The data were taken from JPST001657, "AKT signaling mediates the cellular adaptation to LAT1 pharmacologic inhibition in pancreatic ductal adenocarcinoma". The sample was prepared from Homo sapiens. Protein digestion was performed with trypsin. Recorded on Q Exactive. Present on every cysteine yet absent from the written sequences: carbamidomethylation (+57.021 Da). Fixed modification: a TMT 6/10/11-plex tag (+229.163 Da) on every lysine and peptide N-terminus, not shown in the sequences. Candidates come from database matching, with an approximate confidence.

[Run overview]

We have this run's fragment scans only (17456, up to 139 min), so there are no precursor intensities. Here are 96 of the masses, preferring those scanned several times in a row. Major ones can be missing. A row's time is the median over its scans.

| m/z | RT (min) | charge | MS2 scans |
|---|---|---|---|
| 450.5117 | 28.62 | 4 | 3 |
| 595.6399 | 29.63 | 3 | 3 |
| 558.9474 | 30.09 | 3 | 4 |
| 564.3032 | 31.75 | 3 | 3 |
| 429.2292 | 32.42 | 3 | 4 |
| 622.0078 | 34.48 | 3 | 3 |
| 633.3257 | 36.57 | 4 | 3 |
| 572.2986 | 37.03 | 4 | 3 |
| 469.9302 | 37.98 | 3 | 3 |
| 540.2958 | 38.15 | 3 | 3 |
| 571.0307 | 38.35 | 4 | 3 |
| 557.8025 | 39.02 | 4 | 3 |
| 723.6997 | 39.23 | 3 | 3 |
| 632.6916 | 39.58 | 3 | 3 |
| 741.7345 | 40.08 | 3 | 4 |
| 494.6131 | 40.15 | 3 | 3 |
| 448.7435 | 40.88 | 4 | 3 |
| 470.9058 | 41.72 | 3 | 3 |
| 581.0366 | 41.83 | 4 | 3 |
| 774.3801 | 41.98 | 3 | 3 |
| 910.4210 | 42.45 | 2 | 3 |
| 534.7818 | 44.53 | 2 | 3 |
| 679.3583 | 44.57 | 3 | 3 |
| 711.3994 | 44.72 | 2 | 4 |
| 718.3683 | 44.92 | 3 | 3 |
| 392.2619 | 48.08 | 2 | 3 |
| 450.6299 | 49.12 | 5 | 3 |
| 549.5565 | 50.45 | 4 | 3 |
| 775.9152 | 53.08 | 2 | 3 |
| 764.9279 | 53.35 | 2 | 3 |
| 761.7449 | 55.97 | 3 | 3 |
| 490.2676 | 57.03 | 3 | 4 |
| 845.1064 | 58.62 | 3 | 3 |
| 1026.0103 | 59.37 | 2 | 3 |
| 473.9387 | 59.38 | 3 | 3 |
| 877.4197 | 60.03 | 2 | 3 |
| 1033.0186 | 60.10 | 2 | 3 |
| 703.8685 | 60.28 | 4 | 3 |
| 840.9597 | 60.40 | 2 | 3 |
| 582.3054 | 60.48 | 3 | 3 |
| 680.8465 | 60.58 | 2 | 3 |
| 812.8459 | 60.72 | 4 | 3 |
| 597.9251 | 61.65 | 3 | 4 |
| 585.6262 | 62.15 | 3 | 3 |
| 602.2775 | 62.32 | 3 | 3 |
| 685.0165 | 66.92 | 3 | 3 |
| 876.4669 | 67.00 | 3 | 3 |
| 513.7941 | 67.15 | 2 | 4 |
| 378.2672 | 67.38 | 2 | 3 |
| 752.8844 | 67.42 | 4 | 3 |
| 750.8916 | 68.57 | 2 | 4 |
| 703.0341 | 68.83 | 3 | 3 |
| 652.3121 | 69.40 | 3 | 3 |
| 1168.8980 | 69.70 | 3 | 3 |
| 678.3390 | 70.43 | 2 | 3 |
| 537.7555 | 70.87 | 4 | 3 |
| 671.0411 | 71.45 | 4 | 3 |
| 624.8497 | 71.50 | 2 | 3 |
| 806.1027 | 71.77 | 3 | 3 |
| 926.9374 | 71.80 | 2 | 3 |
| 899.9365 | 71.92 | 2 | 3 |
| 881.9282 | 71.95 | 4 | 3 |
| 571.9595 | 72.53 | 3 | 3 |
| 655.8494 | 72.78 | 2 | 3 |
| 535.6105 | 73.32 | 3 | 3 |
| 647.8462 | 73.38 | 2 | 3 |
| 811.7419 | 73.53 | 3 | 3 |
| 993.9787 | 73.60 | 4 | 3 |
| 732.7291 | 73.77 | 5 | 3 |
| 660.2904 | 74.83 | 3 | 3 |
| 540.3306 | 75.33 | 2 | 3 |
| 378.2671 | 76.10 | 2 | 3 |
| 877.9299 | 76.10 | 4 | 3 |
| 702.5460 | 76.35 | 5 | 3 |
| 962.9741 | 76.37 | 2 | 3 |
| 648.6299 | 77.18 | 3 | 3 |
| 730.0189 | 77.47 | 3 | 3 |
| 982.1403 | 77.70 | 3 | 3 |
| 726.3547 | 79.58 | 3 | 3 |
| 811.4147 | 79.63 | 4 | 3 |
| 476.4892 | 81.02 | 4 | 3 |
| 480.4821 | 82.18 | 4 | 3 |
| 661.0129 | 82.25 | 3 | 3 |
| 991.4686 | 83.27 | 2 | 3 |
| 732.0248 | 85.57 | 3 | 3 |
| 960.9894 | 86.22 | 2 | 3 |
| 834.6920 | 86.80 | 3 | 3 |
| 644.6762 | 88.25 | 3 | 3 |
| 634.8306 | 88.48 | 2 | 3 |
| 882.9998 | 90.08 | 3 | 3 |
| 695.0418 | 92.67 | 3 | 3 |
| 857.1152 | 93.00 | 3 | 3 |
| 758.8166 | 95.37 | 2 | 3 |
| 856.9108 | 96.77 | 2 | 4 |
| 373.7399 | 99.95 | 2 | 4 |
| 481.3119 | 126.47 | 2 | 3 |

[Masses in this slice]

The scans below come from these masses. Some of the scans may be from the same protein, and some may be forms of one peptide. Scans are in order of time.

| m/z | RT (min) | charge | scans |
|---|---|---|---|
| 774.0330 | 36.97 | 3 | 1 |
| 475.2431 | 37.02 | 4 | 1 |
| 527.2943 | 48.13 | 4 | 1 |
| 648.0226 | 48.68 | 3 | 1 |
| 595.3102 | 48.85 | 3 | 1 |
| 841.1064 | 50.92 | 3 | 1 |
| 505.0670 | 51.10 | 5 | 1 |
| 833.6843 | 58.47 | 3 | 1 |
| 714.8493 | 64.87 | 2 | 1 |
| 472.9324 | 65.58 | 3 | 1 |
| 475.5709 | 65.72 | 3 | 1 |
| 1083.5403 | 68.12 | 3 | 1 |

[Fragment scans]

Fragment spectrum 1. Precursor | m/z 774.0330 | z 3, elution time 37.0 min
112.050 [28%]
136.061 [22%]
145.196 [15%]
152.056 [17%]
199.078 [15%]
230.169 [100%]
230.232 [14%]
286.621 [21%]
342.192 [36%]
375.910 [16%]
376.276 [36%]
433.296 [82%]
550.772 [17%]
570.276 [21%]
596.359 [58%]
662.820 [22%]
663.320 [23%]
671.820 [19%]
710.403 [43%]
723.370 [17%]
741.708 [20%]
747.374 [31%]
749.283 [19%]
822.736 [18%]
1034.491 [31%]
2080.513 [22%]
Assigned peaks:
| m/z | ion |
|---|---|
| 376.276 | y1 +K |
| 433.296 | y2 +G |
| 596.359 | y3 +Y |
| 710.403 | y4 +N |
| 342.192 | b5-H3PO4^2+ |
| 570.276 | b13-H3PO4^2+ |
| 662.820 | b15-H3PO4^2+ |
| 230.169 | whole tag |
| 663.320 | b15-H3PO4^2+ iso1 |
Hits:
  GNRGS[Phospho]GGGGGGGGQGSTNYGK | more likely than not
  GNRGSGGGGGGGGQGS[Phospho]TNYGK | less likely
The fragments leave the site open.
Protein: Isoform 3 of Heterogeneous nuclear ribonucleoprotein A/B (HNRNPAB, Q99729-3)

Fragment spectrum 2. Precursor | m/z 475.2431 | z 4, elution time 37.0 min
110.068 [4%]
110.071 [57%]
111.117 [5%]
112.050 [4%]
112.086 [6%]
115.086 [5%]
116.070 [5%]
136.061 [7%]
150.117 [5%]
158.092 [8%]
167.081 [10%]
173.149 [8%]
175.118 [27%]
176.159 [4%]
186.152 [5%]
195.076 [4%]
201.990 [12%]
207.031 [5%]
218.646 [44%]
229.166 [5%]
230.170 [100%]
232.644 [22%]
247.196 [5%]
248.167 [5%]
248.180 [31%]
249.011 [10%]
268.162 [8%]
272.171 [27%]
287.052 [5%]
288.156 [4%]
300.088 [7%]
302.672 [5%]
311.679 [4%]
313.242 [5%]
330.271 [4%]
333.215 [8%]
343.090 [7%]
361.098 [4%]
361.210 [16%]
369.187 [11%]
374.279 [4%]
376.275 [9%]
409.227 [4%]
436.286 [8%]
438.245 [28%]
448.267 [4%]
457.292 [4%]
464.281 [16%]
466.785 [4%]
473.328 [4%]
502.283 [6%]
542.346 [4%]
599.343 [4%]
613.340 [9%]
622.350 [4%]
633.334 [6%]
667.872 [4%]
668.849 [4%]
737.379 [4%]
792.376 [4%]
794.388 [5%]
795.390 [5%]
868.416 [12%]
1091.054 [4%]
Assigned peaks:
| m/z | ion |
|---|---|
| 175.118 | y1 +R |
| 272.171 | y2 +P |
| 464.281 | b2 +PH |
| 232.644 | b2^2+ |
| 268.162 | b3^2+ +A |
| 622.350 | b4 +S |
| 311.679 | b4^2+ |
| 868.416 | b6 +MD |
| 613.340 | b7^2+ +K |
| 409.227 | b7^3+ |
| 158.092 | y1-NH3 |
| 438.245 | y4-H3PO4 |
| 288.156 | y5-H3PO4^2+ |
| 466.785 | y6-H3PO4^2+ |
| 633.334 | y9-H3PO4^2+ |
| 668.849 | y10-H3PO4^2+ |
| 737.379 | y11-H3PO4^2+ |
| 302.672 | b4-H2O^2+ |
| 436.286 | a2 |
| 110.071 | imm H |
| 112.086 | imm R-NH3 |
| 230.170 | whole tag |
Hits:
  PHASMDKHPS[Phospho]PR | almost certain
Protein: Death-associated protein 1 (DAP, P51397)

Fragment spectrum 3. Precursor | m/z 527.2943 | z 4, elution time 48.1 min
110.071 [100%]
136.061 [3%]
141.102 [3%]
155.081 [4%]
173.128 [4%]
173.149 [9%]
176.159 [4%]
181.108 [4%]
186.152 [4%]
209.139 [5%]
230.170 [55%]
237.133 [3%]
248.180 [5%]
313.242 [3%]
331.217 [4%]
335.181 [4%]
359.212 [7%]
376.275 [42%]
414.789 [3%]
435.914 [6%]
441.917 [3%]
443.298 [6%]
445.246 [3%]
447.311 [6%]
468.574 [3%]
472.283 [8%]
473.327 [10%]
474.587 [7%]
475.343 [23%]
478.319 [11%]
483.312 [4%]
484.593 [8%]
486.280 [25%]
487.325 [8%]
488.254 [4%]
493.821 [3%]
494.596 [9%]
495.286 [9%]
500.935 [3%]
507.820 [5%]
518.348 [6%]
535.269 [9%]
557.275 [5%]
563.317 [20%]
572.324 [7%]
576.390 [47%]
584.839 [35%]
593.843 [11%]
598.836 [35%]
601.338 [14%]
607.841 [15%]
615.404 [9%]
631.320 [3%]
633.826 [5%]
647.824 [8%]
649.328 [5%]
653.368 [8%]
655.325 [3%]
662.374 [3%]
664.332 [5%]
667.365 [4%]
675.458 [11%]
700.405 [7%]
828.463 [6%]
Assigned peaks:
| m/z | ion |
|---|---|
| 376.275 | y1 +K |
| 475.343 | y2 +V |
| 576.390 | y3 +T |
| 675.458 | y4 +V |
| 359.212 | b1 +E |
| 488.254 | b2 +E |
| 535.269 | b5^2+ +S[Phospho]GK |
| 647.824 | b8^2+ +PGA |
| 557.275 | b3-H3PO4 |
| 486.280 | b5-H3PO4^2+ |
| 563.317 | b7-H3PO4^2+ |
| 598.836 | b8-H3PO4^2+ |
| 667.365 | b9-H3PO4^2+ |
| 331.217 | a1 |
| 155.081 | int. PG |
| 209.139 | int. HV-CO |
| 237.133 | int. HV |
| 110.071 | imm H |
| 230.170 | whole tag |
Hits:
  EES[Phospho]GKPGAHVTVK | almost certain
Protein: Heterogeneous nuclear ribonucleoproteins A2/B1 (HNRNPA2B1, P22626)

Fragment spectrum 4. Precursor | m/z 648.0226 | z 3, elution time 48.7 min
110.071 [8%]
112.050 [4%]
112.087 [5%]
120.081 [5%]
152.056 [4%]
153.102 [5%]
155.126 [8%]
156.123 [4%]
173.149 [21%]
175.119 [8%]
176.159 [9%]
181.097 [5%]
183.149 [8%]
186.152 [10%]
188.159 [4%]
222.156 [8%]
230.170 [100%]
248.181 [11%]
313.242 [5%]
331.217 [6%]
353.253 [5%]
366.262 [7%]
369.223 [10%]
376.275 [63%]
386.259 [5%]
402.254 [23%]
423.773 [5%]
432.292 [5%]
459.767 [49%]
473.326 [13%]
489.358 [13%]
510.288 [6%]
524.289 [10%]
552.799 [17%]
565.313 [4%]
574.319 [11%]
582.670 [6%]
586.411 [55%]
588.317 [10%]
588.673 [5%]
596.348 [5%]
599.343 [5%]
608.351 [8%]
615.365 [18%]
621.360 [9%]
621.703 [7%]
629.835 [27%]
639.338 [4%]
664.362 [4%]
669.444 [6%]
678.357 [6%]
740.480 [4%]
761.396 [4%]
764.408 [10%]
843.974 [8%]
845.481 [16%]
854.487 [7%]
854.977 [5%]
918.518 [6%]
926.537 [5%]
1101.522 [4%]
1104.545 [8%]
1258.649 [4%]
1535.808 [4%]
Assigned peaks:
| m/z | ion |
|---|---|
| 376.275 | y1 +K |
| 489.358 | y2 +I |
| 586.411 | y3 +P |
| 331.217 | b1 +T |
| 402.254 | b3^2+ +KD |
| 918.518 | b4 +D |
| 459.767 | b4^2+ |
| 524.289 | b5^2+ +E |
| 552.799 | b6^2+ +G |
| 588.317 | b7^2+ +A |
| 669.444 | y4-H3PO4 |
| 740.480 | y5-H3PO4 |
| 629.835 | b8-H3PO4^2+ |
| 678.357 | b9-H3PO4^2+ |
| 615.365 | precursor-H3PO4^3+ |
| 230.170 | whole tag |
Hits:
  TKDDEGAT[Phospho]PIK | almost certain
Protein: Ubiquitin carboxyl-terminal hydrolase 34 (USP34, Q70CQ2)

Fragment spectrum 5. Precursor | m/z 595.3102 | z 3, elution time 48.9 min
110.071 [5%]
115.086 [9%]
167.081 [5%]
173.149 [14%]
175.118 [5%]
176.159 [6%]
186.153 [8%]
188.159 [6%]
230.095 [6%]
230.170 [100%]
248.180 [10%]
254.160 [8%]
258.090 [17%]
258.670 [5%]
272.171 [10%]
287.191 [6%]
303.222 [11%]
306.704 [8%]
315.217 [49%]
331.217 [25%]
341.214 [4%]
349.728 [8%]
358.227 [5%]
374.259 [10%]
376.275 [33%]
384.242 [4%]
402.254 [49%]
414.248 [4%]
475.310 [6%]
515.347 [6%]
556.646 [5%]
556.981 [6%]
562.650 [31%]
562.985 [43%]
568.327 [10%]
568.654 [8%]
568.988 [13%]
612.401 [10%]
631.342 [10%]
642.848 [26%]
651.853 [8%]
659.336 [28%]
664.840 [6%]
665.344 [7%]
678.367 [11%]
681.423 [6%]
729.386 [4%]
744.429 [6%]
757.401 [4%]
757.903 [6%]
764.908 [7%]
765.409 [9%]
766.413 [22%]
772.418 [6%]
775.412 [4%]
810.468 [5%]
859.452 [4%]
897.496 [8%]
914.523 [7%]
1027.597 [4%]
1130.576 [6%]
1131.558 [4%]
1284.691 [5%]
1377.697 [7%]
Assigned peaks:
| m/z | ion |
|---|---|
| 376.275 | y1 +K |
| 315.217 | y3^2+ +PR |
| 331.217 | b1 +T |
| 402.254 | b2 +A |
| 659.336 | b4 +PC |
| 772.418 | b5 +I |
| 859.452 | b6 +S |
| 515.347 | y2-NH3 |
| 612.401 | y3-NH3 |
| 306.704 | y3-NH3^2+ |
| 349.728 | y4-H3PO4^2+ |
| 414.248 | y5-H3PO4^2+ |
| 914.523 | y6-H3PO4 |
| 1027.597 | y7-H3PO4 |
| 1284.691 | y9-H3PO4 |
| 642.848 | y9-H3PO4^2+ |
| 678.367 | y10-H3PO4^2+ |
| 384.242 | b2-H2O |
| 303.222 | a1 |
| 374.259 | a2 |
| 631.342 | a4 |
| 744.429 | a5 |
| 562.650 | precursor-H3PO4^3+ |
| 230.095 | int. PC-CO |
| 254.160 | int. PR |
| 258.090 | int. PC |
| 230.170 | whole tag |
| 562.985 | precursor-H3PO4^3+ iso1 |
Hits:
  TAPCISES[Phospho]PRK | almost certain
Protein: GAS2-like protein 3 (GAS2L3, Q86XJ1)

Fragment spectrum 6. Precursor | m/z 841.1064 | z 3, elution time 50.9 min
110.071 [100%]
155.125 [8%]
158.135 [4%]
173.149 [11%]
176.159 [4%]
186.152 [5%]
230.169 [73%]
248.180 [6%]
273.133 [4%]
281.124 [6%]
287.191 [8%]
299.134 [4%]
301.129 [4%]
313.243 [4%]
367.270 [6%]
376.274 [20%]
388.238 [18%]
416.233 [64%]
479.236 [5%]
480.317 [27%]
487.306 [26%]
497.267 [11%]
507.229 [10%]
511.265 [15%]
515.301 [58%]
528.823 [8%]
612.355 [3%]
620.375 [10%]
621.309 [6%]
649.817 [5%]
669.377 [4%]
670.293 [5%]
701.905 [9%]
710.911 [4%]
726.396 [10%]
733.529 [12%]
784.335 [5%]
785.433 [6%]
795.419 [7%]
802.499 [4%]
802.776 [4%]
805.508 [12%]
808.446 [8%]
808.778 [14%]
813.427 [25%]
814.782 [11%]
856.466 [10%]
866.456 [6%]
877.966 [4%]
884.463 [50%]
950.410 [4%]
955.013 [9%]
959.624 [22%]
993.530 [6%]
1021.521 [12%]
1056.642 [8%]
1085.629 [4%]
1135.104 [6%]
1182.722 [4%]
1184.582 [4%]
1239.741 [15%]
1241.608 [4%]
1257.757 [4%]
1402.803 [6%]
Assigned peaks:
| m/z | ion |
|---|---|
| 376.274 | y1 +K |
| 733.529 | y2 +K |
| 367.270 | y2^2+ |
| 959.624 | y4 +PE |
| 480.317 | y4^2+ |
| 287.191 | b1 +G |
| 416.233 | b2 +E |
| 515.301 | b3 +V |
| 612.355 | b4 +P |
| 669.377 | b5 +G |
| 726.396 | b6 +G |
| 813.427 | b7 +S |
| 884.463 | b8 +A |
| 1021.521 | b9 +H |
| 511.265 | b9^2+ |
| 1184.582 | b10 +Y |
| 1241.608 | b11 +G |
| 621.309 | b11^2+ |
| 649.817 | b12^2+ +G |
| 1182.722 | y7-H3PO4 |
| 1239.741 | y8-H3PO4 |
| 620.375 | y8-H3PO4^2+ |
| 1402.803 | y9-H3PO4 |
| 701.905 | y9-H3PO4^2+ |
| 955.013 | y15-H3PO4^2+ |
| 795.419 | b7-H2O |
| 866.456 | b8-H2O |
| 388.238 | a2 |
| 487.306 | a3 |
| 785.433 | a7 |
| 856.466 | a8 |
| 993.530 | a9 |
| 808.446 | precursor-H3PO4^3+ |
| 273.133 | int. HY-CO |
| 299.134 | int. PGGS |
| 301.129 | int. HY |
| 507.229 | int. PGGSAH |
| 110.071 | imm H |
| 230.169 | whole tag |
| 808.778 | precursor-H3PO4^3+ iso1 |
Hits:
  GEVPGGSAHYGGPS[Phospho]PEKK | almost certain
Protein: ATP-dependent DNA helicase Q5 (RECQL5, O94762)

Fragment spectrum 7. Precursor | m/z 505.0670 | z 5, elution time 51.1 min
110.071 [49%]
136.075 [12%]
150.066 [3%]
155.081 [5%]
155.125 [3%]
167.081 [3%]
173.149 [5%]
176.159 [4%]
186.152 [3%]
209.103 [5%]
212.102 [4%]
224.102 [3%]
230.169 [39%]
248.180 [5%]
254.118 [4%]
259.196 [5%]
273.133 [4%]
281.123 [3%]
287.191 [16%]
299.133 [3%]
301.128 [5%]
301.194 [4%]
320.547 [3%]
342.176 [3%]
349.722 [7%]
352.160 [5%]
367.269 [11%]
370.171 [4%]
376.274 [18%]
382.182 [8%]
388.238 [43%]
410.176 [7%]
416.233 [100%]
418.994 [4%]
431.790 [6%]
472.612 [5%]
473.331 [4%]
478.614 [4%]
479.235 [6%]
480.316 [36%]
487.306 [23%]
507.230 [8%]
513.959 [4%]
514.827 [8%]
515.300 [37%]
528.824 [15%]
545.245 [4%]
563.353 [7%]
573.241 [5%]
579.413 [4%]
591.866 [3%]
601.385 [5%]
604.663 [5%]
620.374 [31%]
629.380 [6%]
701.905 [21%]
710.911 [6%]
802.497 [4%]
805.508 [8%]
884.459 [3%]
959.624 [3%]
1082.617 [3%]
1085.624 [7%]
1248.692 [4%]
The same neutral mass as scan 6, in a different charge state and at about the same time. Recurring here: that scan's b1, b2, b3, b8, y1, y2^2+, y4 and y4^2+.
Assigned peaks:
| m/z | ion |
|---|---|
| 376.274 | y1 +K |
| 367.269 | y2^2+ +K |
| 431.790 | y3^2+ +E |
| 959.624 | y4 +P |
| 480.316 | y4^2+ |
| 320.547 | y4^3+ |
| 287.191 | b1 +G |
| 416.233 | b2 +E |
| 515.300 | b3 +V |
| 884.459 | b8 |
| 514.827 | y5-H3PO4^2+ |
| 563.353 | y6-H3PO4^2+ |
| 591.866 | y7-H3PO4^2+ |
| 620.374 | y8-H3PO4^2+ |
| 701.905 | y9-H3PO4^2+ |
| 259.196 | a1 |
| 388.238 | a2 |
| 487.306 | a3 |
| 155.081 | int. PG |
| 209.103 | int. AH |
| 212.102 | int. PGG |
| 273.133 | int. HY-CO |
| 299.133 | int. PGGS |
| 301.128 | int. HY |
| 370.171 | int. PGGSA |
| 507.230 | int. PGGSAH |
| 110.071 | imm H |
| 136.075 | imm Y |
| 230.169 | whole tag |
Hits:
  GEVPGGSAHYGGPS[Phospho]PEKK | almost certain
Protein: ATP-dependent DNA helicase Q5 (RECQL5, O94762)

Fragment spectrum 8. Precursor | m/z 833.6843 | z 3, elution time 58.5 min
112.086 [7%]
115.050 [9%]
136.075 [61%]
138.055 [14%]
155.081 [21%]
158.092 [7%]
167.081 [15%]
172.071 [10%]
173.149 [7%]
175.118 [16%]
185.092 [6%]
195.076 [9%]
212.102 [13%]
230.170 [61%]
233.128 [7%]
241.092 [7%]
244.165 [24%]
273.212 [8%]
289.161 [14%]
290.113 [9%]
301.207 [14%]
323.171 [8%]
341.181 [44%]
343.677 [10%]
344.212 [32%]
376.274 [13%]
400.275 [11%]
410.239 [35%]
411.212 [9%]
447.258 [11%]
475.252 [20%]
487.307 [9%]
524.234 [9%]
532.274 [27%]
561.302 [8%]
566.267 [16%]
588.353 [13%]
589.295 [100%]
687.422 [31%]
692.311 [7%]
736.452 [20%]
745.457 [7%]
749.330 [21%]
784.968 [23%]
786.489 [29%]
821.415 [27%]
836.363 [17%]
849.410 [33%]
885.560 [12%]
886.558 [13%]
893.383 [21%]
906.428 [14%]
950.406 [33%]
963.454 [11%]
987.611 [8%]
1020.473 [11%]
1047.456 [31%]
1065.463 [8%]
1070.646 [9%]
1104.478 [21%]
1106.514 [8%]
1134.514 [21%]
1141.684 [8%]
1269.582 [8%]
Assigned peaks:
| m/z | ion |
|---|---|
| 175.118 | y1 +R |
| 289.161 | y3 +GG |
| 566.267 | y6 +GGY |
| 344.212 | b1 +N |
| 475.252 | b2 +M |
| 532.274 | b3 +G |
| 589.295 | b4 +G |
| 849.410 | b6 +PY |
| 906.428 | b7 +G |
| 963.454 | b8 +G |
| 1020.473 | b9 +G |
| 1134.514 | b10 +N |
| 158.092 | y1-NH3 |
| 692.311 | y8-H3PO4 |
| 749.330 | y9-H3PO4 |
| 836.363 | y10-H3PO4 |
| 893.383 | y11-H3PO4 |
| 950.406 | y12-H3PO4 |
| 1047.456 | y13-H3PO4 |
| 524.234 | y13-H3PO4^2+ |
| 1104.478 | y14-H3PO4 |
| 447.258 | a2 |
| 561.302 | a4 |
| 821.415 | a6 |
| 1106.514 | a10 |
| 115.050 | int. GG |
| 155.081 | int. GP |
| 172.071 | int. GN |
| 212.102 | int. GGP |
| 112.086 | imm R-NH3 |
| 136.075 | imm Y |
| 230.170 | whole tag |
Hits:
  NMGGPYGGGNYGPGGSGGS[Phospho]GGYGGR | almost certain
Protein: Heterogeneous nuclear ribonucleoproteins A2/B1 (HNRNPA2B1, P22626)

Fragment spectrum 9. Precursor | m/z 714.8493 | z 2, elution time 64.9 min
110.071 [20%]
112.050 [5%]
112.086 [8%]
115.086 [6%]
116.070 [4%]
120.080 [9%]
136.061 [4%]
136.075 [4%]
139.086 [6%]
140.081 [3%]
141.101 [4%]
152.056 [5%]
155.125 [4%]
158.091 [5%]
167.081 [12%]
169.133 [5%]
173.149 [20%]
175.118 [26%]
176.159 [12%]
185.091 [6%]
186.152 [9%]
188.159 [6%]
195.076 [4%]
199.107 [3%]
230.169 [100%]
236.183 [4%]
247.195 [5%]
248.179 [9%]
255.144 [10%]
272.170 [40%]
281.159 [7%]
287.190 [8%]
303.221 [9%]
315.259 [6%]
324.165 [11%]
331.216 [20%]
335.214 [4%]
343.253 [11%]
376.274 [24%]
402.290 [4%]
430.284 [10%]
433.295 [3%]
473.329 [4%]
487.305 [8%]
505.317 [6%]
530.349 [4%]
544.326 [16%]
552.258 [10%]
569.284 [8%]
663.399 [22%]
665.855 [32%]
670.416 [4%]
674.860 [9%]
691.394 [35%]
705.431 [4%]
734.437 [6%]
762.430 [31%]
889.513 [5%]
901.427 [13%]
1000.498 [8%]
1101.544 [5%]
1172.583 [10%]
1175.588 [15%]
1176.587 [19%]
Assigned peaks:
| m/z | ion |
|---|---|
| 175.118 | y1 +R |
| 272.170 | y2 +P |
| 331.216 | b1 +T |
| 430.284 | b2 +V |
| 487.305 | b3 +G |
| 544.326 | b4 +G |
| 691.394 | b5 +F |
| 762.430 | b6 +A |
| 158.091 | y1-NH3 |
| 255.144 | y2-NH3 |
| 569.284 | y5-H3PO4 |
| 901.427 | y9-H3PO4 |
| 1000.498 | y10-H3PO4 |
| 303.221 | a1 |
| 402.290 | a2 |
| 663.399 | a5 |
| 734.437 | a6 |
| 665.855 | precursor-H3PO4^2+ |
| 112.086 | imm R-NH3 |
| 120.080 | imm F |
| 230.169 | whole tag |
Hits:
  TVGGFAPMS[Phospho]PR | almost certain
Protein: Transcription elongation factor SPT5 (SUPT5H, O00267)

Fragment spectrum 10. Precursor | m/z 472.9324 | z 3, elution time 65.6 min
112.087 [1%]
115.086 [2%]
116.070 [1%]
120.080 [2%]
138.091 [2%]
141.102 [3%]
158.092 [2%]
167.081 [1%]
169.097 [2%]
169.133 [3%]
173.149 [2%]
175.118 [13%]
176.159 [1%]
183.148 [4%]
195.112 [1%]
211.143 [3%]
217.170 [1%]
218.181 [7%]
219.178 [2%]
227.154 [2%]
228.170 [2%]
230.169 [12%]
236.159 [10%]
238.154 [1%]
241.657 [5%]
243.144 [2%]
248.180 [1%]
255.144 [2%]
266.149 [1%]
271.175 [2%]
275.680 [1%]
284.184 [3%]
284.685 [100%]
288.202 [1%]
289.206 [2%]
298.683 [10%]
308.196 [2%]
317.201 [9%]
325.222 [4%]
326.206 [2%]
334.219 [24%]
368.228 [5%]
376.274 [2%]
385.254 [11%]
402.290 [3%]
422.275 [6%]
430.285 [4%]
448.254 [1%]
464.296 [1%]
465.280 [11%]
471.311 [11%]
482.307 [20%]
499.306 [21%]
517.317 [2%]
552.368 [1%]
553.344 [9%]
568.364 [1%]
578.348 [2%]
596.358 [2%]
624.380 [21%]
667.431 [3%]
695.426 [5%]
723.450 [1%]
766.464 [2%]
Assigned peaks:
| m/z | ion |
|---|---|
| 175.118 | y1 +R |
| 288.202 | y2 +L |
| 385.254 | y3 +P |
| 482.307 | y4 +P |
| 241.657 | y4^2+ |
| 553.344 | y5 +A |
| 624.380 | y6 +A |
| 723.450 | y7 +V |
| 317.201 | b1 +S |
| 430.285 | b2 +L |
| 158.092 | y1-NH3 |
| 271.175 | y2-NH3 |
| 368.228 | y3-NH3 |
| 464.296 | y4-H2O |
| 465.280 | y4-NH3 |
| 499.306 | b3-H3PO4 |
| 596.358 | b4-H3PO4 |
| 695.426 | b5-H3PO4 |
| 766.464 | b6-H3PO4 |
| 289.206 | a1 |
| 402.290 | a2 |
| 266.149 | int. APP |
| 308.196 | int. PPL |
| 112.087 | imm R-NH3 |
| 230.169 | whole tag |
Hits:
  SLS[Phospho]PVAAPPLR | almost certain
Protein: Putative RNA-binding protein 15B (RBM15B, Q8NDT2)

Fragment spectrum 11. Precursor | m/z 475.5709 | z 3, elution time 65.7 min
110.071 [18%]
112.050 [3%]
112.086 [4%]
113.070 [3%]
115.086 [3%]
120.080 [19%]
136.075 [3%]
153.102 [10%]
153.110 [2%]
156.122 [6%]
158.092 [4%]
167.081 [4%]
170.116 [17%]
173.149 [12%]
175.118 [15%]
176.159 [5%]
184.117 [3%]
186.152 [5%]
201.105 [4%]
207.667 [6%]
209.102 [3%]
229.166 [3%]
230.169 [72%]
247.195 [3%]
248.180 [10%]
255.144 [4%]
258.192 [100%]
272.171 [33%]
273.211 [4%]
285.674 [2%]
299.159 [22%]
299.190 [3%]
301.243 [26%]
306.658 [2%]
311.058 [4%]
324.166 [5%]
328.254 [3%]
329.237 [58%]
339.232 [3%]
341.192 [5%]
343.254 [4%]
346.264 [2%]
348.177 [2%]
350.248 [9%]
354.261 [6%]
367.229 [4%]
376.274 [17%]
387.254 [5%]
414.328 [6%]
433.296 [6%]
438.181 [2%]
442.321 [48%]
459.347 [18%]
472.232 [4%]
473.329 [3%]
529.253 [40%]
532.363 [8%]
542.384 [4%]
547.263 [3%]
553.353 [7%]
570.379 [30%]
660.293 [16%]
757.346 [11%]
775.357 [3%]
Assigned peaks:
| m/z | ion |
|---|---|
| 175.118 | y1 +R |
| 272.171 | y2 +P |
| 329.237 | b1 +V |
| 442.321 | b2 +I |
| 570.379 | b3 +Q |
| 158.092 | y1-NH3 |
| 255.144 | y2-NH3 |
| 341.192 | y3-H3PO4 |
| 472.232 | y4-H3PO4 |
| 529.253 | y5-H3PO4 |
| 660.293 | y6-H3PO4 |
| 757.346 | y7-H3PO4 |
| 553.353 | b3-NH3 |
| 301.243 | a1 |
| 414.328 | a2 |
| 542.384 | a3 |
| 112.086 | imm R-NH3 |
| 230.169 | whole tag |
Hits:
  VIQPMGMS[Phospho]PR | almost certain
Protein: Chaperone Ric-8A (RIC8A, Q9NPQ8)

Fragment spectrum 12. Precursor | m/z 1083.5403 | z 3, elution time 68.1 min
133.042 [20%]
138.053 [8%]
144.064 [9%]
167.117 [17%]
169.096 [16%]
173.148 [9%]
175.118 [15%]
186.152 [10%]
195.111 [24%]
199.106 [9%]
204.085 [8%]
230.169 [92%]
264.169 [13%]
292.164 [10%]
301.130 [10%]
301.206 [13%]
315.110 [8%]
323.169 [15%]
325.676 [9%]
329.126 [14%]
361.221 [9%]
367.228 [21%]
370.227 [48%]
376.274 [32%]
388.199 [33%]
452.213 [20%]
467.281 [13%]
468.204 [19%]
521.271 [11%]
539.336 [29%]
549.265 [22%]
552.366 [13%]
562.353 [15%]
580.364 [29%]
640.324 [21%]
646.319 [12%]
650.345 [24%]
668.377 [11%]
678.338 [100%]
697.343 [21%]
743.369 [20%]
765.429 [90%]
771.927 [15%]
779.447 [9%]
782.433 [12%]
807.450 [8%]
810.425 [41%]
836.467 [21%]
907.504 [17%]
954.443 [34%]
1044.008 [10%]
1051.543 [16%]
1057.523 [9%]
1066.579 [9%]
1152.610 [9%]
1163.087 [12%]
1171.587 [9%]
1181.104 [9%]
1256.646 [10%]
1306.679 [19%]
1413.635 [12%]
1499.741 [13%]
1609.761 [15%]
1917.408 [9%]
Assigned peaks:
| m/z | ion |
|---|---|
| 376.274 | y1 +K |
| 539.336 | y2 +Y |
| 668.377 | y3 +E |
| 765.429 | y4 +P |
| 836.467 | y5 +A |
| 907.504 | y6 +A |
| 1152.610 | y9 +SSA |
| 1306.679 | y11 +PG |
| 301.206 | b1 +A |
| 468.204 | b2 +S[Phospho] |
| 678.338 | b4 +PL |
| 370.227 | b2-H3PO4 |
| 467.281 | b3-H3PO4 |
| 580.364 | b4-H3PO4 |
| 650.345 | a4 |
| 292.164 | int. PPP |
| 315.110 | int. CPG |
| 323.169 | int. PPGA |
| 329.126 | int. PAC |
| 452.213 | int. PPGAE |
| 549.265 | int. PPPGAE |
| 133.042 | imm C(cam) |
| 230.169 | whole tag |
Hits:
  AS[Phospho]PLPPPPPPPGAEPACPGSSAAAPEYK | highly likely
Protein: Putative RNA-binding protein 15B (RBM15B, Q8NDT2)

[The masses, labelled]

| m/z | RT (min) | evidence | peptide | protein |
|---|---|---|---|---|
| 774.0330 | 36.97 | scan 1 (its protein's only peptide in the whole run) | GNRGS[Phospho]GGGGGGGGQGSTNYGK (site uncertain) | HNRNPAB (rests on one peptide) |
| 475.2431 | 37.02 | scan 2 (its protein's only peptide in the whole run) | PHASMDKHPS[Phospho]PR | DAP (rests on one peptide) |
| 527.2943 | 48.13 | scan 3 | EES[Phospho]GKPGAHVTVK | HNRNPA2B1 |
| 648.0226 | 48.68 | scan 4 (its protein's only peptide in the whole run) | TKDDEGAT[Phospho]PIK | USP34 (rests on one peptide) |
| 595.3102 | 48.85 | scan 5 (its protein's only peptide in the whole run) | TAPCISES[Phospho]PRK | GAS2L3 (rests on one peptide) |
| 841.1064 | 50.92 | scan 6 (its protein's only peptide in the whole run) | GEVPGGSAHYGGPS[Phospho]PEKK | RECQL5 (rests on one peptide) |
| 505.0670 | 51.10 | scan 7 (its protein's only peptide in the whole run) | GEVPGGSAHYGGPS[Phospho]PEKK | RECQL5 (rests on one peptide) |
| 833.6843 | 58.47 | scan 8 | NMGGPYGGGNYGPGGSGGS[Phospho]GGYGGR | HNRNPA2B1 |
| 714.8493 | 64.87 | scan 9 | TVGGFAPMS[Phospho]PR | SUPT5H |
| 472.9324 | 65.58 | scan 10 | SLS[Phospho]PVAAPPLR | RBM15B |
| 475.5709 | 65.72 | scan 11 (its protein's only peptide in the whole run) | VIQPMGMS[Phospho]PR | RIC8A (rests on one peptide) |
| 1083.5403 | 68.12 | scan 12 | AS[Phospho]PLPPPPPPPGAEPACPGSSAAAPEYK | RBM15B |

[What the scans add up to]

- Scans 3 and 8: 2 peptides of Heterogeneous nuclear ribonucleoproteins A2/B1 (HNRNPA2B1, P22626). These scans cover residues 100-112 and 326-350 of its 353 residues.
- Scans 10 and 12: 2 peptides of Putative RNA-binding protein 15B (RBM15B, Q8NDT2). These scans cover residues 112-139 and 265-275 of its 890 residues.